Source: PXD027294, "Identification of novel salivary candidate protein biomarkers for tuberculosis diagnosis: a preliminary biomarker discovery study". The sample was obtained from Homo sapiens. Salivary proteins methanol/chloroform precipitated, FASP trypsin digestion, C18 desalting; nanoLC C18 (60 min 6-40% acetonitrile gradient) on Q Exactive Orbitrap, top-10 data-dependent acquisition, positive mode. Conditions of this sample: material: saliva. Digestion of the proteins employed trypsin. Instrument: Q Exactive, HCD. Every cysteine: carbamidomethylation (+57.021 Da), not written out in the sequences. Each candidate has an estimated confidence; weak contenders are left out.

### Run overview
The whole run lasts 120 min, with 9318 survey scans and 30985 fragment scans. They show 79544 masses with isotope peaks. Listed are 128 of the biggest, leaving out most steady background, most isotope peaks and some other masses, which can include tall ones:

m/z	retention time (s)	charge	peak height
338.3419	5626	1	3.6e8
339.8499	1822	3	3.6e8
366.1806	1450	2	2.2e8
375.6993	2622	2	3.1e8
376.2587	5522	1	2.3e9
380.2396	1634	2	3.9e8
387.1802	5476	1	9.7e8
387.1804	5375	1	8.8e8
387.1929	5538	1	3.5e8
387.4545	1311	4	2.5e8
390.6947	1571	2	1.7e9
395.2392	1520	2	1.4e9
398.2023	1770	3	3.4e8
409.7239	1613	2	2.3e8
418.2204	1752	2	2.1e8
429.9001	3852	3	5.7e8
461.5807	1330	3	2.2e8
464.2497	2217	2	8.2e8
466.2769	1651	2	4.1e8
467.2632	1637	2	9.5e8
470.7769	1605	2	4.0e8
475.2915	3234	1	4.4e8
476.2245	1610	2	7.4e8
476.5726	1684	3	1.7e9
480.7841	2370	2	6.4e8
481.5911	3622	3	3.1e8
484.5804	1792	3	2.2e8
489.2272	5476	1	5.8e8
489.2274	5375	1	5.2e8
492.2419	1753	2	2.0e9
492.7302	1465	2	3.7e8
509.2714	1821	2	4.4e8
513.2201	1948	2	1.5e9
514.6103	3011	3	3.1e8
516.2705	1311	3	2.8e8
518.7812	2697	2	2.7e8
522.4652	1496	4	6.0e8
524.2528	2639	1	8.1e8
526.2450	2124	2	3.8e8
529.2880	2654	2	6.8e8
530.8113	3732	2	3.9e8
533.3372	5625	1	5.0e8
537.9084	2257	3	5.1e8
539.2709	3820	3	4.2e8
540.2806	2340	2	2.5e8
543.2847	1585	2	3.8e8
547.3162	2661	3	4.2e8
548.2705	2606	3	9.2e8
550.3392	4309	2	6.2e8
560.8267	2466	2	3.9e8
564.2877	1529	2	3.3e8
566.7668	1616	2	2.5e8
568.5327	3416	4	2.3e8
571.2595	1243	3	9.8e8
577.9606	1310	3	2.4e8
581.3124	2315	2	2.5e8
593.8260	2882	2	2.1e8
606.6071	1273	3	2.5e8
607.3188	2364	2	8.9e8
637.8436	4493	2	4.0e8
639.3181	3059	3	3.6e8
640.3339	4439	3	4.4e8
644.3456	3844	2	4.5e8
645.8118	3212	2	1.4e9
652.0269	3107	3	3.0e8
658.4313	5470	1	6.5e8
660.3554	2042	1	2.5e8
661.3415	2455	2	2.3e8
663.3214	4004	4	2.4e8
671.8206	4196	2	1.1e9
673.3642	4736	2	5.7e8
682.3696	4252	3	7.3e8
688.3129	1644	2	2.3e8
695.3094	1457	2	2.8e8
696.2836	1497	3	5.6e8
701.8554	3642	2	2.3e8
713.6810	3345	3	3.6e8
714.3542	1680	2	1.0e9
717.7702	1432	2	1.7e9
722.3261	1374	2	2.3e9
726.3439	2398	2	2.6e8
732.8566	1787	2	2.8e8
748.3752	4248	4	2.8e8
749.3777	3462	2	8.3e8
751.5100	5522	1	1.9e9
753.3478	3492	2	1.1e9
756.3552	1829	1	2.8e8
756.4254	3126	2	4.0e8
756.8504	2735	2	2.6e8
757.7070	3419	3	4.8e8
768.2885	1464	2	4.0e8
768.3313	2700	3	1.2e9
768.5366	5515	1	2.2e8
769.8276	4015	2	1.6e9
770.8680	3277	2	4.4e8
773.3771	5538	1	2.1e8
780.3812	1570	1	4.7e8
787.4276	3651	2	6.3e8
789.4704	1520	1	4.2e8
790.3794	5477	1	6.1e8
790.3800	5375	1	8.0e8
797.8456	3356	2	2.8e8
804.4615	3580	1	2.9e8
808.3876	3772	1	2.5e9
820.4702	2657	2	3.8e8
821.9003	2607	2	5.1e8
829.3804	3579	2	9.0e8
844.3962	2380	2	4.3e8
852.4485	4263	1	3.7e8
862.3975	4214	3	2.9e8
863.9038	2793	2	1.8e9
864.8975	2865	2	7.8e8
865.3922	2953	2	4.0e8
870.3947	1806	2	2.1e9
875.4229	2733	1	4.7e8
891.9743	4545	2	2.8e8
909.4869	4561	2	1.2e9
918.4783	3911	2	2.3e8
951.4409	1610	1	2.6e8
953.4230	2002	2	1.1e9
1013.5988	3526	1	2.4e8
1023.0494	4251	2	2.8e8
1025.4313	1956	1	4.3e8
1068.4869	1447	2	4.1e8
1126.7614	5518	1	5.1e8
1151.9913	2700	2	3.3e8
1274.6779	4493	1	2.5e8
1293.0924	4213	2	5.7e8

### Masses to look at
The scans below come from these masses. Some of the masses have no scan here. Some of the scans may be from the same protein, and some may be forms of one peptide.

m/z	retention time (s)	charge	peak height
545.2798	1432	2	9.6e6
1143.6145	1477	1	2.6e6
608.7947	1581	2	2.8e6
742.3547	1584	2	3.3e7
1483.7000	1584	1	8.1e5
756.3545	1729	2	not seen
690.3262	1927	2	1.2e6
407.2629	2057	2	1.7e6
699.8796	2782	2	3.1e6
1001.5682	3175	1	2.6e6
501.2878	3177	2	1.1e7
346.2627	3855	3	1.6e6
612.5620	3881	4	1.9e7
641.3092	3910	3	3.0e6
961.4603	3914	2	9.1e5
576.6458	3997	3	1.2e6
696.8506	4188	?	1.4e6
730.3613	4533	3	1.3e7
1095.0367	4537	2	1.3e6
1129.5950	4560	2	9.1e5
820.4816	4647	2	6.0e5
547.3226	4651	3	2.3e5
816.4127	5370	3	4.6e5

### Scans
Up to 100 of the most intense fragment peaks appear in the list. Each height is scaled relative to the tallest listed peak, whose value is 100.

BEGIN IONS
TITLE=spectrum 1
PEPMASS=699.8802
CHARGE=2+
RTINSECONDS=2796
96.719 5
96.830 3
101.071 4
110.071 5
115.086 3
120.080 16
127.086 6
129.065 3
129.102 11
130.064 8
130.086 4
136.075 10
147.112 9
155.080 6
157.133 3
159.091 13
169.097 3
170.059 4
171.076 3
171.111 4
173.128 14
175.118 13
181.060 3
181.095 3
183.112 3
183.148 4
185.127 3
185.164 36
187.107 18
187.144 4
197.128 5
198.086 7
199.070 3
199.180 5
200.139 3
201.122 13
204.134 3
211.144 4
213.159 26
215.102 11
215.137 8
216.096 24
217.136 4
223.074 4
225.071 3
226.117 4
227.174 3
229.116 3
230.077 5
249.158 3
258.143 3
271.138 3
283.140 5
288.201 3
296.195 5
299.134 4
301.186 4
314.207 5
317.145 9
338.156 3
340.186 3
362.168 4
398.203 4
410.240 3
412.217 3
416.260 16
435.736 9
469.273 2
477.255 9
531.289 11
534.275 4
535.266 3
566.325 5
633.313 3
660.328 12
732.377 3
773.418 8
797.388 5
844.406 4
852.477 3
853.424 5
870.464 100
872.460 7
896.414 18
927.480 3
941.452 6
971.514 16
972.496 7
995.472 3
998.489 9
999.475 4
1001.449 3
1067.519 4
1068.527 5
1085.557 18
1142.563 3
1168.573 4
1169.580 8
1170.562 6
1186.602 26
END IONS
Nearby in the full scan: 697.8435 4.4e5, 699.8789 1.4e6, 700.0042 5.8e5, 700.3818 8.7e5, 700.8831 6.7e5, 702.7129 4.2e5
Peak labels: 870.464: y7, 185.164: a2, 1186.602: y10, 213.159: b2, 216.096: int TN, 1085.557: y9, 971.514: y8, 416.260: y3, 175.118: y1, 660.328: y5, 531.289: y4, 477.255: y8-H2O++, 317.145: int TNT, 435.736: y7++, 1169.580: y10-NH3, 215.137: int LT, 773.418: y6, 198.086: int TN-H2O, 296.195: b3-H2O, 1068.527: y9-NH3, 197.128: int LT-H2O, 314.207: b3, 101.071: imm Q, 187.144: int LT-CO, 534.275: y9-H2O++, 211.144: int PL, 299.134: int TNT-H2O, 183.148: int PL-CO, 288.201: y2, 410.240: b4-H2O, 340.186: int PLE
Top hit: VLTNTPLEDQLR
Match confidence: 0.99
Other possibilities: -

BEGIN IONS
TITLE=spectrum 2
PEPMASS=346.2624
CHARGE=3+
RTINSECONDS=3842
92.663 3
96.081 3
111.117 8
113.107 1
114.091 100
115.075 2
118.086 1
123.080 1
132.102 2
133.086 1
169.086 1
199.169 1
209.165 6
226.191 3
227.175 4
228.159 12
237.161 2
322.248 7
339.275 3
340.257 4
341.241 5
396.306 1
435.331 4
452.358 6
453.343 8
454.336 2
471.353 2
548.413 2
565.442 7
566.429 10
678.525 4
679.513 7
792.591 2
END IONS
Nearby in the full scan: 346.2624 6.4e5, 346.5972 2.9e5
Peak labels: 114.091: y1-H2O, 566.429: b5, 453.343: b4, 679.513: b6, 322.248: b3-H2O, 209.165: b2-H2O, 340.257: b3, 435.331: b4-H2O, 227.175: b2, 132.102: y1, 548.413: b5-H2O, 792.591: b7, 471.353: y4
Top hit: LLLLLLLLL
Match confidence: 0.10
Other possibilities: LLILILLLL [0.10]; LILILLLLL [0.10]; LLLLLLLLI [0.10]
These differ only by I and L, which have the same mass.

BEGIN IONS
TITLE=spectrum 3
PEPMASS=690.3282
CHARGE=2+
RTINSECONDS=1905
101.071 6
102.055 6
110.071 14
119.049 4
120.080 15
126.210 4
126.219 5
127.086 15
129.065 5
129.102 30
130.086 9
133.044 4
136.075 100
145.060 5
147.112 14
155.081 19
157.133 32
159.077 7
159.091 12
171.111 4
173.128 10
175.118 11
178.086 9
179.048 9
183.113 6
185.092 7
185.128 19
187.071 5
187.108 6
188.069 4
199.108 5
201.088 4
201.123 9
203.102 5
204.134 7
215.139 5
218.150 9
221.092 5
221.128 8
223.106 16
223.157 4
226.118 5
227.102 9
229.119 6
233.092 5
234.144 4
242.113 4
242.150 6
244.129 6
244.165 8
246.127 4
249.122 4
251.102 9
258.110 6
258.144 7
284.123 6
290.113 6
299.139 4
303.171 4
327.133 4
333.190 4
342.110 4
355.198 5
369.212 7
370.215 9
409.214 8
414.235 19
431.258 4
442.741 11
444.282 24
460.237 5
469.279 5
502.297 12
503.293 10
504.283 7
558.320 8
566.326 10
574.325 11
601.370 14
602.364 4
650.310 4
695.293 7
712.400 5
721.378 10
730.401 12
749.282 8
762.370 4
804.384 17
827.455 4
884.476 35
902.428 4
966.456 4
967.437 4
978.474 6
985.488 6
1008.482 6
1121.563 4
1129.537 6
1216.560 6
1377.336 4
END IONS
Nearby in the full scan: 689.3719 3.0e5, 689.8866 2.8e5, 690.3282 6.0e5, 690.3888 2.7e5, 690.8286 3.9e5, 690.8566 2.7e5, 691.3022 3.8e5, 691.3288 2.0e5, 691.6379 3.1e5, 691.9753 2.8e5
Peak labels: 136.075: imm Y, 129.102: y1-H2O, 444.282: y4, 223.106: a2, 147.112: y1, 721.378: y6, 130.086: y1-NH3, 251.102: b2, 558.320: y5, 1129.537: y10, 290.113: b3-H2O, 985.488: y8, 1216.560: y11, 233.092: b2-H2O
Top hit: YSGSTYYNPSLK
Match confidence: 0.95
Other possibilities: -

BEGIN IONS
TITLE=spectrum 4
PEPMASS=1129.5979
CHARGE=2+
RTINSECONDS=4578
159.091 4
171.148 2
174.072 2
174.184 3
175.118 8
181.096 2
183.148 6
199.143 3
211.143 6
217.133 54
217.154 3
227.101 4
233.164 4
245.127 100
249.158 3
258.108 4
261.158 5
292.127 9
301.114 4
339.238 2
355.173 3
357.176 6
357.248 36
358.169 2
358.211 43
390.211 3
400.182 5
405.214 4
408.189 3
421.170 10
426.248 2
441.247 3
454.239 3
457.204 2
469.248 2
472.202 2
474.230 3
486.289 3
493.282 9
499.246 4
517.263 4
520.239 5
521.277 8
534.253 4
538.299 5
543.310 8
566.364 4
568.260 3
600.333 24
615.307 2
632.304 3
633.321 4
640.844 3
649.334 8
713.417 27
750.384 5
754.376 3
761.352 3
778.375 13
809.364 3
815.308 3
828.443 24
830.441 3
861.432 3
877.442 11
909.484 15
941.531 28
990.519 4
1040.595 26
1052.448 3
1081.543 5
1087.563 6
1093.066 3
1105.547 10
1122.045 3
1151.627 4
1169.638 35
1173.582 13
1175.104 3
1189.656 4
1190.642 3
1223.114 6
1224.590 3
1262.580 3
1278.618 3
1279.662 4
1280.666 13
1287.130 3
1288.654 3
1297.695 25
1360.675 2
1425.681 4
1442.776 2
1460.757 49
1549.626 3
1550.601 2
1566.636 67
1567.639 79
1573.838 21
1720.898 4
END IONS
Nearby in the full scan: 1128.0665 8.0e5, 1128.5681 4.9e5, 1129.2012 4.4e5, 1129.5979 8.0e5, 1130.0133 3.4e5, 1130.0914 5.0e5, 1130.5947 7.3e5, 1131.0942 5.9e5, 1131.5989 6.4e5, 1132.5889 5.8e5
Peak labels: 1460.757: y13, 358.211: int PFI, 357.248: y3, 1169.638: y11, 941.531: y9, 713.417: y7, 1040.595: y10, 1297.695: y12, 828.443: y8, 600.333: y6, 1573.838: y14, 909.484: y16++, 1280.666: y12-NH3, 778.375: int PFIYQE, 421.170: int YQE, 649.334: int PFIYQ, 521.277: int PFIY, 543.310: y5, 357.176: int QEV, 538.299: b6, 520.239: int YQEV, 534.253: int IYQE, 1720.898: y15, 405.214: int IYQ, 1151.627: y11-H2O, 441.247: b5, 640.844: y12-NH3++, 486.289: y4, 339.238: y3-H2O
Top hit: PAGSKPFIYQEVIDLGGEPIK
Match confidence: 0.90
Other possibilities: -

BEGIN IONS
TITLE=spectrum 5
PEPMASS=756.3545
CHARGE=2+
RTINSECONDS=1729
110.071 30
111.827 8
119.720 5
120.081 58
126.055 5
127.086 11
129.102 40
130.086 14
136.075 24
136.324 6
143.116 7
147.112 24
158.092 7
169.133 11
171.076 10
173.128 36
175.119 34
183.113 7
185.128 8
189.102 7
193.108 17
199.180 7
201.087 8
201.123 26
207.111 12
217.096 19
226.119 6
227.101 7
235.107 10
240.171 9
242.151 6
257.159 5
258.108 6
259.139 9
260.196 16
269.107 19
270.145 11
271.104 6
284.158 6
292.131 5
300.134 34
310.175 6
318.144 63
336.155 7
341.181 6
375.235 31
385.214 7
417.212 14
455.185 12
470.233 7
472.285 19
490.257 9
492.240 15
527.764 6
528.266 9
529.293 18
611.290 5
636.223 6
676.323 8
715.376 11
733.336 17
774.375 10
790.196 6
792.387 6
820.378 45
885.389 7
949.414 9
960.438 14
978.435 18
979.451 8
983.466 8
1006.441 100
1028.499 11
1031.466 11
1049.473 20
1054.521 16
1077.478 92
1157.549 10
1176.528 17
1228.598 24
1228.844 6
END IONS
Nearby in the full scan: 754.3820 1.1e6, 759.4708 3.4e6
Peak labels: 1006.441: y10, 1077.478: y11, 318.144: b3-H2O, 120.081: imm F, 820.378: y8, 173.128: int TV-CO, 175.119: y1, 375.235: y3, 201.123: int TV, 217.096: b2-H2O, 733.336: y7, 1176.528: y12, 417.212: b4-H2O, 207.111: a2, 235.107: b2, 949.414: y9, 490.257: y4, 676.323: y6, 336.155: b3, 183.113: int TV-H2O, 158.092: y1-NH3, 258.108: int AGE, 257.159: y2-NH3
Top hit: FSTVAGESGS(fo)ADTVR
Match confidence: 0.85
Other possibilities: -

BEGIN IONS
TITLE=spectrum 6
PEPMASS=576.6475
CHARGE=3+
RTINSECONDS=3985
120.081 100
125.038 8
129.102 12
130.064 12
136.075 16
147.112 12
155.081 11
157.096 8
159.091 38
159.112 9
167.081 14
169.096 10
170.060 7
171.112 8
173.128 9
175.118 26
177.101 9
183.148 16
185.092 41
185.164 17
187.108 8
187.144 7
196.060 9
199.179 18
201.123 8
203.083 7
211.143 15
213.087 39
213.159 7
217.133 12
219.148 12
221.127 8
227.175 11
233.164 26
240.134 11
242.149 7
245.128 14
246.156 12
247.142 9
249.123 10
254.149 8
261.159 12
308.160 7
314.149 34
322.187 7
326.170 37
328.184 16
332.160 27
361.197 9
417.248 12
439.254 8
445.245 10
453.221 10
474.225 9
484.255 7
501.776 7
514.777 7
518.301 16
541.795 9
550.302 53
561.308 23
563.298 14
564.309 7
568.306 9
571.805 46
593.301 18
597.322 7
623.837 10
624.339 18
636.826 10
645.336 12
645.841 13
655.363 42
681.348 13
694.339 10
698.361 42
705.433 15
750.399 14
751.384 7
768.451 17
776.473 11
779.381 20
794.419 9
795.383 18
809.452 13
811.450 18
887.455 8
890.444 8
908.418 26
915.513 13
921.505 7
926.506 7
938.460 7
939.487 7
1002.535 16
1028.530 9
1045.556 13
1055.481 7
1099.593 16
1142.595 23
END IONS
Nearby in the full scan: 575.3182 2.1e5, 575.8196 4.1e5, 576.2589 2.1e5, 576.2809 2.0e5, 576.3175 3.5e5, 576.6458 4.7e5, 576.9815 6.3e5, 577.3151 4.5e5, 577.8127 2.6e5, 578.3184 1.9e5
Peak labels: no assignments
Top hit: none found

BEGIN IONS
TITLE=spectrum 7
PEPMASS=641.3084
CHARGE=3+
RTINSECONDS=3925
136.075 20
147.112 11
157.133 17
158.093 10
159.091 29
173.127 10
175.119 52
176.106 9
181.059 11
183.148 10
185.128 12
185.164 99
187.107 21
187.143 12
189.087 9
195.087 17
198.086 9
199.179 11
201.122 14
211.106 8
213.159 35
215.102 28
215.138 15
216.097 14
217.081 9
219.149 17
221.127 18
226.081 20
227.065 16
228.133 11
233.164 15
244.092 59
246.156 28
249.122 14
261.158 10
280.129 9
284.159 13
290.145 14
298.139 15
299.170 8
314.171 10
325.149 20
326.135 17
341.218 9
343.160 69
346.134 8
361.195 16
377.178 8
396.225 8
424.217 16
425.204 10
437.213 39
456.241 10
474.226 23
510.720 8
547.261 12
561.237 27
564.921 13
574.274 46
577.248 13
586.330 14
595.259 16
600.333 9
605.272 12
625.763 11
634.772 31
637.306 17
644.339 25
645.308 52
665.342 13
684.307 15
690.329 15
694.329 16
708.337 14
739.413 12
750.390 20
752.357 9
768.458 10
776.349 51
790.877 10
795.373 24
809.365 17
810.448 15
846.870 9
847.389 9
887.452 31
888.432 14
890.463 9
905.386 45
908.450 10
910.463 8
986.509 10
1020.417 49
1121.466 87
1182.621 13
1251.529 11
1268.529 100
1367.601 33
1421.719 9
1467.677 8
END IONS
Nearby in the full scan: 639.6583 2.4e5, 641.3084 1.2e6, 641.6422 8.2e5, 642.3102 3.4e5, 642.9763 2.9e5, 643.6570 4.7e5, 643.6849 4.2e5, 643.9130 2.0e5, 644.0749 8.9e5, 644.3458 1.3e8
Peak labels: 1268.529: y10, 185.164: a2, 1121.466: y9, 343.160: int VQD, 244.092: int QD, 645.308: y5, 175.119: y1, 776.349: y6, 1020.417: y8, 574.274: y4, 905.386: y7, 437.213: y3, 213.159: b2, 1367.601: y11, 634.772: y10++, 215.102: int DV, 561.237: y9++, 187.107: int DV-CO, 221.127: int FT-CO, 684.307: y11++, 290.145: y2, 216.097: int QD-CO, 249.122: int FT, 228.133: int VQ, 625.763: y10-H2O++, 314.171: int DVV, 158.093: y1-NH3, 456.241: b4, 341.218: b3, 217.081: int TD, 846.870: y14-NH3++, 189.087: int TD-CO
Top hit: LVQDVVFTDEMAHFDR
Match confidence: 0.99
Other possibilities: -

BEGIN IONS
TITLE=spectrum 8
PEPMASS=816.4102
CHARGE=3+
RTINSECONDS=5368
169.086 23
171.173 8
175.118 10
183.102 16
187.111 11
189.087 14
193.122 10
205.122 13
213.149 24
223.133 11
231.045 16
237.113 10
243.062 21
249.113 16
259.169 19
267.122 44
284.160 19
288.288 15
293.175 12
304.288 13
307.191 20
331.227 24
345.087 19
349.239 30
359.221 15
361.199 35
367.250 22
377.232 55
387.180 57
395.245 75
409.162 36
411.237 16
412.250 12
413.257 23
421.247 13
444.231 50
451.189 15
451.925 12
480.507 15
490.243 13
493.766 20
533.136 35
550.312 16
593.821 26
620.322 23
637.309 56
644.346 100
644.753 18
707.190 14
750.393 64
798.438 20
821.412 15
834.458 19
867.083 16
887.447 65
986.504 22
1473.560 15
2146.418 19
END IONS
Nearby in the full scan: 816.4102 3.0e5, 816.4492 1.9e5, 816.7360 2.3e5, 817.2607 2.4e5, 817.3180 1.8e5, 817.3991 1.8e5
Peak labels: 644.346: y10++, 887.447: y6, 750.393: y5, 637.309: y4, 444.231: y6++, 361.199: y2, 593.821: y9++, 986.504: y7, 493.766: y7++, 550.312: y8++, 490.243: y3, 237.113: y3-NH3++, 175.118: y1
Top hit: QYSPNTQQGRTSIVHLFEWR
Match confidence: 0.99
Other possibilities: -

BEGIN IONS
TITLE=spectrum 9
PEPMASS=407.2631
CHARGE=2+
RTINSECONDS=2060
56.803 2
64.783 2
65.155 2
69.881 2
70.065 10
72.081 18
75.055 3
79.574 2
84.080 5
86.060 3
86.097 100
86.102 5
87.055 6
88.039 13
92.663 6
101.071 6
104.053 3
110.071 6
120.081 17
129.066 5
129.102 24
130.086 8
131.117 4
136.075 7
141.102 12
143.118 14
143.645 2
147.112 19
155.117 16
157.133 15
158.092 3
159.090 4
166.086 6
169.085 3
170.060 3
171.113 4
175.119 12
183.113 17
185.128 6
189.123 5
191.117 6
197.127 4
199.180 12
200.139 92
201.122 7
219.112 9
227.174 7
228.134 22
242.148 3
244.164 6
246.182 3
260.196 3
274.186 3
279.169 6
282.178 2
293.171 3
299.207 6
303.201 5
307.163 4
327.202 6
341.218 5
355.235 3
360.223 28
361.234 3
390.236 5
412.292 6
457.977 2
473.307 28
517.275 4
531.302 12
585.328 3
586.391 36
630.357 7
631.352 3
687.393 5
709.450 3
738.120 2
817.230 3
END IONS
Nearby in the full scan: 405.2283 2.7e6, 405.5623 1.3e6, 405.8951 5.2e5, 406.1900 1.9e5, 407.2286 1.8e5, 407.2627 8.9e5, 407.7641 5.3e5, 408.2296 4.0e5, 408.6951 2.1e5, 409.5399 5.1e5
Peak labels: 86.097: imm L/I, 200.139: a2, 586.391: y6, 473.307: y5, 360.223: y4, 129.102: y1-H2O, 228.134: b2, 147.112: y1, 72.081: imm V, 143.118: int LG-CO, 199.180: int II-CO, 130.086: y1-NH3, 227.174: int II, 327.202: int LGGV, 87.055: a1, 341.218: b3, 303.201: y3, 84.080: imm K-NH3, 171.113: int LG, 246.182: y2
Top hit: NIILGGVK
Match confidence: 0.99
Other possibilities: -

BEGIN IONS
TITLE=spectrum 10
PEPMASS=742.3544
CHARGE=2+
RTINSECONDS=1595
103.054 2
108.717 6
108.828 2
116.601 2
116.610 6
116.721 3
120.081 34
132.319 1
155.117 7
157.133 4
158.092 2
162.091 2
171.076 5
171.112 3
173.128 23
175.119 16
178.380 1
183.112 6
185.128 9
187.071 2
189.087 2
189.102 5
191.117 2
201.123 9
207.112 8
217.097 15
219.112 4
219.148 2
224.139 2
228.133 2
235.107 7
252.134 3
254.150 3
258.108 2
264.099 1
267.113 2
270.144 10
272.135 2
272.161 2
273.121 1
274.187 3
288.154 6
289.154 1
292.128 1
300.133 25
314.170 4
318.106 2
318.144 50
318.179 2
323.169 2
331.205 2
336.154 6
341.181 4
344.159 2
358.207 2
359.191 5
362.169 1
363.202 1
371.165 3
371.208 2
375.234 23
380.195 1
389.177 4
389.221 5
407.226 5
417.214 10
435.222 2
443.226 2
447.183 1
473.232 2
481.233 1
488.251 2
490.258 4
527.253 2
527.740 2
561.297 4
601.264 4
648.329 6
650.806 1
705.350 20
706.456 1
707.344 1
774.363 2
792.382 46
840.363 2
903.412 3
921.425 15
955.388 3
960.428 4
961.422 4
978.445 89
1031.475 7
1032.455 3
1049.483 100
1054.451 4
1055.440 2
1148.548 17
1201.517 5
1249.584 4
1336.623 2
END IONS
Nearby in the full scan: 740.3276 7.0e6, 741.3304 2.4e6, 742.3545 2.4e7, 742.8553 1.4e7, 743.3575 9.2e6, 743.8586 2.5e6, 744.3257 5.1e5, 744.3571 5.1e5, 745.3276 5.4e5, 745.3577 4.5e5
Relative to scan 5, this peptide measures about 28.00 Da lighter. The peaks in common include scan 5's b2, b3, y1, y3 and y4. Moved by the same mass: scan 5's y6 to 648.329, y7 to 705.350, y8 to 792.382, y9 to 921.425, y10 to 978.445.
Peak labels: 1049.483: y11, 978.445: y10, 318.144: b3-H2O, 792.382: y8, 120.081: imm F, 375.234: y3, 173.128: int TV-CO, 705.350: y7, 1148.548: y12, 175.119: y1, 921.425: y9, 217.097: b2-H2O, 270.144: int STV-H2O, 417.214: b4-H2O, 201.123: int TV, 207.112: a2, 1031.475: y11-H2O, 235.107: b2, 336.154: b3, 648.329: y6, 288.154: int STV, 183.112: int TV-H2O, 171.076: int ST-H2O, 359.191: int STVA, 407.226: a4, 961.422: y10-NH3, 490.258: y4, 960.428: y10-H2O, 561.297: y5, 171.112: int VA, 254.150: int TVA-H2O, 903.412: y9-H2O, 1032.455: y11-NH3, 274.187: y2, 1336.623: y14, 272.161: int TVA, 473.232: y4-NH3, 258.108: int AGE, 189.087: int ST, 158.092: y1-NH3, 358.207: y3-NH3, 488.251: b5-H2O, 435.222: b4, 187.071: int GE, 228.133: int VAG
Top hit: FSTVAGESGSADTVR
Match confidence: 0.99
Other possibilities: -

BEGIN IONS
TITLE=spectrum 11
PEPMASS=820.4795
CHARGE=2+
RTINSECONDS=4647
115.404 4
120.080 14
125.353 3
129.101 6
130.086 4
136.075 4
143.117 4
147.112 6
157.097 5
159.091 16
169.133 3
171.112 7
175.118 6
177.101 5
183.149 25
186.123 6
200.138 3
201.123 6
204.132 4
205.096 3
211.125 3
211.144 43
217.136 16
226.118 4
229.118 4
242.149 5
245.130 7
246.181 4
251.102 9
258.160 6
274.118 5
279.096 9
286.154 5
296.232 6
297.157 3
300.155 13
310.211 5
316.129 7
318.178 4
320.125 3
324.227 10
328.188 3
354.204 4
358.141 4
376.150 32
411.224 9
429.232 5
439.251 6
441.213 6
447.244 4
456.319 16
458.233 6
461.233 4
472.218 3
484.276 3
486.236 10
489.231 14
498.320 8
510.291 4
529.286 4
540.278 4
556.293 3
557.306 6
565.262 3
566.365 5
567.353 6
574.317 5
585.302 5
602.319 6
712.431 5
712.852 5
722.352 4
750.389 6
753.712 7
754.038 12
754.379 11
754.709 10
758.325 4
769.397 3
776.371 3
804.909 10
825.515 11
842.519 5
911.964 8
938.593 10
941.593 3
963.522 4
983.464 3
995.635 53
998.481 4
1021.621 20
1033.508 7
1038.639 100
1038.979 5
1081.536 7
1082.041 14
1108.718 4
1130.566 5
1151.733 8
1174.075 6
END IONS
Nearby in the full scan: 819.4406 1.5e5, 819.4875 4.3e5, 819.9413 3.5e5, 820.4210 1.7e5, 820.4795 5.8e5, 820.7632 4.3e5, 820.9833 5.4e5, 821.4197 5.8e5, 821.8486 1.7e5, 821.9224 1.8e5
Peak labels: 1038.639: y9, 376.150: b3, 1021.621: y9-NH3, 489.231: b4, 324.227: int PLI, 251.102: a2, 279.096: b2, 1151.733: y10, 175.118: y1, 602.319: b5, 842.519: y7, 310.211: int IPV, 358.141: b3-H2O, 136.075: imm Y, 941.593: y8
Top hit: DYPLIPVGK(carb)LVLNR
Match confidence: 0.85
Other possibilities: -

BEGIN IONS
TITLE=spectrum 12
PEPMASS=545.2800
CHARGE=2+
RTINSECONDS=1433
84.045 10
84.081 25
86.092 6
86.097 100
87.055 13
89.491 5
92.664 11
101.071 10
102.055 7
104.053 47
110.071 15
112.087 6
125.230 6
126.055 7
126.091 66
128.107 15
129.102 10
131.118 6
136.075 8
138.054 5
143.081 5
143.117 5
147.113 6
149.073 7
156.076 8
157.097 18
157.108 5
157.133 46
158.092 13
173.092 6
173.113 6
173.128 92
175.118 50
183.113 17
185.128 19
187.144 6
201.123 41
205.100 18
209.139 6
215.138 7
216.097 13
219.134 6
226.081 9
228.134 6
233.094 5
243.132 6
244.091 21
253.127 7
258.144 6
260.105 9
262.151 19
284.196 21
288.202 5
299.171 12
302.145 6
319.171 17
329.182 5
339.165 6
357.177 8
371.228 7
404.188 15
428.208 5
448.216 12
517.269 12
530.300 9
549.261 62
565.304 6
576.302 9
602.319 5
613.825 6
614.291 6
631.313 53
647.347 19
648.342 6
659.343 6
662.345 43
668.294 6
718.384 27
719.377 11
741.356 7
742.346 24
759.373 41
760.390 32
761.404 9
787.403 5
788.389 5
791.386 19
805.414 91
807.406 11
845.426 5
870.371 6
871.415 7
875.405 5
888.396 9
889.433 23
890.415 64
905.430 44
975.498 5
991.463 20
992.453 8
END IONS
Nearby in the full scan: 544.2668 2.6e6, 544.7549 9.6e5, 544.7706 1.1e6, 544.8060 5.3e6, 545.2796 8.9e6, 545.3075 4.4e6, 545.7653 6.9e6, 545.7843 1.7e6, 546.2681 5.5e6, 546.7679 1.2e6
Peak labels: 86.097: imm L/I, 549.261: y5, 175.118: y1, 157.133: a2, 905.430: y8, 662.345: y6, 185.128: b2, 791.386: y7, 319.171: y3, 87.055: imm N, 158.092: y1-NH3, 448.216: y4, 299.171: b3, 84.045: imm E-H2O, 888.396: y8-NH3, 357.177: int LNE, 102.055: imm E, 112.087: imm R-NH3, 339.165: int LNE-H2O, 302.145: y3-NH3, 428.208: b4, 157.108: y1-H2O
Top hit: ALNEITESGR
Match confidence: 0.99
Other possibilities: -
Apparently also in the isolation window: VTMQNLNDR [z=2] - 201.123: b2, 404.188: y3, 517.269: y4, 631.313: y5, 759.373: y6, 890.415: y7, 991.463: y8

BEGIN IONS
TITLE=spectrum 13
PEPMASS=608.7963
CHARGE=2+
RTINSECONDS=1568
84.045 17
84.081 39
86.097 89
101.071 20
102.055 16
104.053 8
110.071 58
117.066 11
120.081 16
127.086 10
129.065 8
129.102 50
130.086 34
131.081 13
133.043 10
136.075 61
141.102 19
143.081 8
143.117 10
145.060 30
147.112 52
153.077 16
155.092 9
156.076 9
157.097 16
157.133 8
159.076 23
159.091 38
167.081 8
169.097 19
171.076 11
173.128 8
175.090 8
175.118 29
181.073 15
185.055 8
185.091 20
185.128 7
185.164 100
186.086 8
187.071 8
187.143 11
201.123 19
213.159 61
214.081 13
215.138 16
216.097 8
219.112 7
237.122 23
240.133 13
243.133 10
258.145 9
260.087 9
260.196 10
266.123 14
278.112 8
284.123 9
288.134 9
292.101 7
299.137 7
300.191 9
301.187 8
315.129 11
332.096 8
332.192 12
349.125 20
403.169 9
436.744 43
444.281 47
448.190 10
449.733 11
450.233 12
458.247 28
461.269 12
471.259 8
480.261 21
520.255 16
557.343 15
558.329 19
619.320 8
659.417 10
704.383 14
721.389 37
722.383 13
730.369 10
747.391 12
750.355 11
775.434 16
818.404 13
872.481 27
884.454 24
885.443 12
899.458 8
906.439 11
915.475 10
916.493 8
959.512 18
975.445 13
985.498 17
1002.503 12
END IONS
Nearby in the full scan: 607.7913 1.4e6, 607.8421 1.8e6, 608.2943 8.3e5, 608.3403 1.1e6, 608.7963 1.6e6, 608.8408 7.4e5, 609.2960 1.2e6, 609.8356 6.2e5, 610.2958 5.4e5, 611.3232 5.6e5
Relative to scan 3, the neutral mass is about 163.06 Da lighter. Shared peaks include that scan's y1, y4, y5, y6 and y8.
Peak labels: 86.097: imm L/I, 136.075: imm Y, 147.112: y1, 129.102: y1-H2O, 444.281: y4, 84.081: imm K-NH3, 721.389: y6, 130.086: y1-NH3, 145.060: b2, 884.454: y7, 558.329: y5, 985.498: y8, 214.081: b3-H2O, 315.129: b4-H2O, 117.066: a2, 260.196: y2, 299.137: int NPS
Top hit: SGSTYYNPSLK
Match confidence: 0.99
Other possibilities: -

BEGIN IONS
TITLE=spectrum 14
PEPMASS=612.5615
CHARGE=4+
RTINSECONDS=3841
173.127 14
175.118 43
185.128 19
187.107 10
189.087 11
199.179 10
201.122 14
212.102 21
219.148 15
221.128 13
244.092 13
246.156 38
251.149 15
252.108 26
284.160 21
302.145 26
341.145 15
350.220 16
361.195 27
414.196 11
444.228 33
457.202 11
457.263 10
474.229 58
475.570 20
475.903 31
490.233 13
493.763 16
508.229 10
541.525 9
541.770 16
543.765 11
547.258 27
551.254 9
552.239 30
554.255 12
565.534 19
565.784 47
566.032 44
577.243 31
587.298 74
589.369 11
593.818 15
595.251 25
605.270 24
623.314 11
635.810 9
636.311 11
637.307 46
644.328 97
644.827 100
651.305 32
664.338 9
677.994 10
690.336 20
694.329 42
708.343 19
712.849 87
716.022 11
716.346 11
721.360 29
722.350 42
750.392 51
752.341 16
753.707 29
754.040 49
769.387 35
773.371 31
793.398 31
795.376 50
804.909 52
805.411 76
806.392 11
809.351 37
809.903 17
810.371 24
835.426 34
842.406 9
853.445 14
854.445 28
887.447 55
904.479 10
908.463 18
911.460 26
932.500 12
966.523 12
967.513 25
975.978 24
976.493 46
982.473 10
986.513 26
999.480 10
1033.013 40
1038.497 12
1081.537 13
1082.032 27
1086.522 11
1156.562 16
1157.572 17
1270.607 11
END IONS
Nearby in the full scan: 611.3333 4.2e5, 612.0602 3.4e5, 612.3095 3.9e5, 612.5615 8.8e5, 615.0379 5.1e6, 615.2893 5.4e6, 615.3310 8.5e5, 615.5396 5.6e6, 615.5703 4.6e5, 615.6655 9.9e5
Same neutral mass as scan 8, in a different charge state, but 25 min earlier. The peaks in common include that scan's y3, y4, y5, y6, y6++, y7, y7++ and y9++.
Peak labels: 887.447: y6, 750.392: y5, 637.307: y4, 175.118: y1, 722.350: b13-H2O++, 444.228: y6++, 361.195: y2, 986.513: y7, 493.763: y7++, 593.818: y9++, 490.233: y3
Top hit: QYSPNTQQGRTSIVHLFEWR
Match confidence: 0.90
Other possibilities: -

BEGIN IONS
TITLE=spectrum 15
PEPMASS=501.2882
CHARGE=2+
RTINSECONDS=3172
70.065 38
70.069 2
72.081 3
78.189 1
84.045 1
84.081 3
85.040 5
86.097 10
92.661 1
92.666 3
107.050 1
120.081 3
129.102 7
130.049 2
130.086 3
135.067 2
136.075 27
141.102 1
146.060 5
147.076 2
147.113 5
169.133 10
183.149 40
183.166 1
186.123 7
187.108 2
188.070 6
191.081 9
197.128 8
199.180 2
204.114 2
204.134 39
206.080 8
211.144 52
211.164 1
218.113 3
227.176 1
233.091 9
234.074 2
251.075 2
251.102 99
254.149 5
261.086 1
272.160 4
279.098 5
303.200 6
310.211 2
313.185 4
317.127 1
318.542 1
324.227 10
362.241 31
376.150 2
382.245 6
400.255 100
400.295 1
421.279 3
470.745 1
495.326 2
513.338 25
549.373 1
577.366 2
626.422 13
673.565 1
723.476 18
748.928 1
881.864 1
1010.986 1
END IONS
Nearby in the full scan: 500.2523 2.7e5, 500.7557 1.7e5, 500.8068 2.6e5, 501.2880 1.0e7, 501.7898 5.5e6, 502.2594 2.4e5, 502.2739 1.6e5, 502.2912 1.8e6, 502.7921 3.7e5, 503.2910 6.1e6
Against scan 11, this peptide measures about 638.38 Da lighter. The peaks in common include that scan's b2 and b3. Moved by the same mass: that scan's y7 to 204.134 (y2 here), y9 to 400.255 (y4 here), y10 to 513.338 (y5 here).
Peak labels: 400.255: y4, 251.102: a2, 211.144: int PL, 183.149: int PL-CO, 204.134: y2, 70.065: imm P, 362.241: y7++, 136.075: imm Y, 513.338: y5, 723.476: y7, 626.422: y6, 86.097: imm L/I, 169.133: int PV-CO, 324.227: int PLI, 197.128: int PV, 129.102: y1-H2O, 186.123: y2-H2O, 382.245: y4-H2O, 303.200: y3, 254.149: int PVG, 279.098: b2, 147.113: y1, 72.081: imm V, 84.081: imm K-NH3, 421.279: int PLIP, 130.086: y1-NH3, 199.180: int LI-CO, 310.211: int IPV, 187.108: y2-NH3, 376.150: b3, 577.366: int PLIPVG, 227.176: int LI, 261.086: b2-H2O
Top hit: DYPLIPVGK
Match confidence: 0.99
Other possibilities: -

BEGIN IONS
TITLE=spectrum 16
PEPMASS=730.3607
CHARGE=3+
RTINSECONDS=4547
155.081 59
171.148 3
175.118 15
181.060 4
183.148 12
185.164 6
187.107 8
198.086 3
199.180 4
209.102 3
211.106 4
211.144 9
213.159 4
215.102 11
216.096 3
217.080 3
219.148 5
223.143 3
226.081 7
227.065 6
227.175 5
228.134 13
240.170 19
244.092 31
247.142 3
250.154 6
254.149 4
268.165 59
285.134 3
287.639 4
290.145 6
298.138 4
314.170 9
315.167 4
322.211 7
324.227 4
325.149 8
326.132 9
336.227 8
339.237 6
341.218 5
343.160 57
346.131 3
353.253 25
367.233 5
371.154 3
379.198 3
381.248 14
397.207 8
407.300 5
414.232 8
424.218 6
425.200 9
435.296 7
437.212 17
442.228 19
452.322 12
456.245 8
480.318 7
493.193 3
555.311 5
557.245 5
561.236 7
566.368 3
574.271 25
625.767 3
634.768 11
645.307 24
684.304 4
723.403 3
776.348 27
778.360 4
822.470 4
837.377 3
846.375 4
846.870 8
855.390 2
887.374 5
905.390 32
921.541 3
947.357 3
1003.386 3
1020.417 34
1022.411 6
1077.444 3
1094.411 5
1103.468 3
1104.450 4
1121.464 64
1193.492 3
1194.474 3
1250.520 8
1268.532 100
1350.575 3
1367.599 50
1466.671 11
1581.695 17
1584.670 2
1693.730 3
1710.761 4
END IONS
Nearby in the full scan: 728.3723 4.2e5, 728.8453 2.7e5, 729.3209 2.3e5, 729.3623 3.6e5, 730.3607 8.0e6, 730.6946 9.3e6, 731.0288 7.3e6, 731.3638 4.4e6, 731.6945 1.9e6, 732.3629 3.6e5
Compared with scan 7, this peptide measures about 267.16 Da heavier. Shared peaks include scan 7's y7, y8, y9, y9++, y10, y10++, y11 and y11++. Shifted by that mass: scan 7's b2 to 480.318 (b5 here), b4 to 723.403 (b7 here).
Peak labels: 1268.532: y10, 1121.464: y9, 155.081: b2, 268.165: b3, 343.160: int VQD, 1367.599: y11, 1020.417: y8, 905.390: y7, 244.092: int QD, 776.348: y6, 574.271: y4, 353.253: a4, 645.307: y5, 442.228: int VQDV, 240.170: a3, 437.212: y3, 1581.695: y13, 175.118: y1, 381.248: b4, 228.134: int VQ, 183.148: int PL-CO, 452.322: a5, 634.768: y10++, 215.102: int DV, 1466.671: y12, 211.144: int PL, 314.170: int DVV, 846.870: y14-NH3++, 456.245: int LVQD, 1250.520: y10-H2O, 187.107: int DV-CO, 480.318: b5, 561.236: y9++, 185.164: int LV-CO, 250.154: b3-H2O, 290.145: y2, 887.374: y7-H2O, 557.245: y4-NH3, 227.175: int LL, 219.148: int VF-CO, 341.218: int LVQ, 213.159: int LV, 684.304: y11++, 287.639: y4++, 199.180: int LL-CO, 846.375: y14-H2O++, 822.470: b8, 324.227: int PLL, 625.767: y10-H2O++, 723.403: b7, 1350.575: y11-NH3, 1003.386: y8-NH3, 285.134: int HF, 493.193: int FTDE, 247.142: int VF, 921.541: b9, 217.080: int TD, 209.102: int AH, 216.096: int QD-CO
Top hit: GPLLVQDVVFTDEMAHFDR
Match confidence: 0.99
Other possibilities: -

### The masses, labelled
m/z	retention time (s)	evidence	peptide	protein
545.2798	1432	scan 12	ALNEITESGR	ITGB2
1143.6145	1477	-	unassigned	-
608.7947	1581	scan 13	SGSTYYNPSLK	IGHV4-31 (or a close relative)
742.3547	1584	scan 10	FSTVAGESGSADTVR	CAT
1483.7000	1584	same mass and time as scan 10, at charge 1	FSTVAGESGSADTVR	CAT
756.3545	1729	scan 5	FSTVAGESGS(fo)ADTVR	CAT
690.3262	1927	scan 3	YSGSTYYNPSLK	IGHV4-31 (or a close relative)
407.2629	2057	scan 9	NIILGGVK	UBA1
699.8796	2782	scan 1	VLTNTPLEDQLR	UBA1
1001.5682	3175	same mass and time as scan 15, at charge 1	DYPLIPVGK	CAT
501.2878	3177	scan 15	DYPLIPVGK	CAT
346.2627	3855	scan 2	LLLLLLLLL (only a guess)	CDH1 (or a close relative), if the peptide is right
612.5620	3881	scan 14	QYSPNTQQGRTSIVHLFEWR	AMY2B (or a close relative)
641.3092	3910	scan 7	LVQDVVFTDEMAHFDR	CAT
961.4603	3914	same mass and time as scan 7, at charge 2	LVQDVVFTDEMAHFDR	CAT
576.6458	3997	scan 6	unassigned	-
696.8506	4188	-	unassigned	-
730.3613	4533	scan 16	GPLLVQDVVFTDEMAHFDR	CAT
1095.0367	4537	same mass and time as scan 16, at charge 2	GPLLVQDVVFTDEMAHFDR	CAT
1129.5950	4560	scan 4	PAGSKPFIYQEVIDLGGEPIK	AMY2B (or a close relative)
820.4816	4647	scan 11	DYPLIPVGK(carb)LVLNR	CAT
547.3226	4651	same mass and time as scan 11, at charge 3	DYPLIPVGK(carb)LVLNR	CAT
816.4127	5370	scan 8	QYSPNTQQGRTSIVHLFEWR	AMY2B (or a close relative)

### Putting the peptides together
- Scans 1 and 9: 2 peptides of Ubiquitin-like modifier-activating enzyme 1 (UBA1, P22314). These scans cover residues 90-97 and 163-174 of its 1058 residues.
- Scans 3 and 13: 2 peptides of Immunoglobulin heavy variable 4-31 (IGHV4-31, P0DP07). These scans cover residues 74-85 of its 118 residues. Each could also come from a close relative.
- Scans 4, 8 and 14: 2 peptides of Alpha-amylase 2B (AMY2B, P19961). These scans cover residues 16-35 and 238-258 of its 511 residues. Each could also come from a close relative.
- Scans 5, 7, 10, 11, 15 and 16: 5 peptides of Catalase (CAT, P04040). These scans cover residues 48-66, 113-127 and 307-320 of its 527 residues.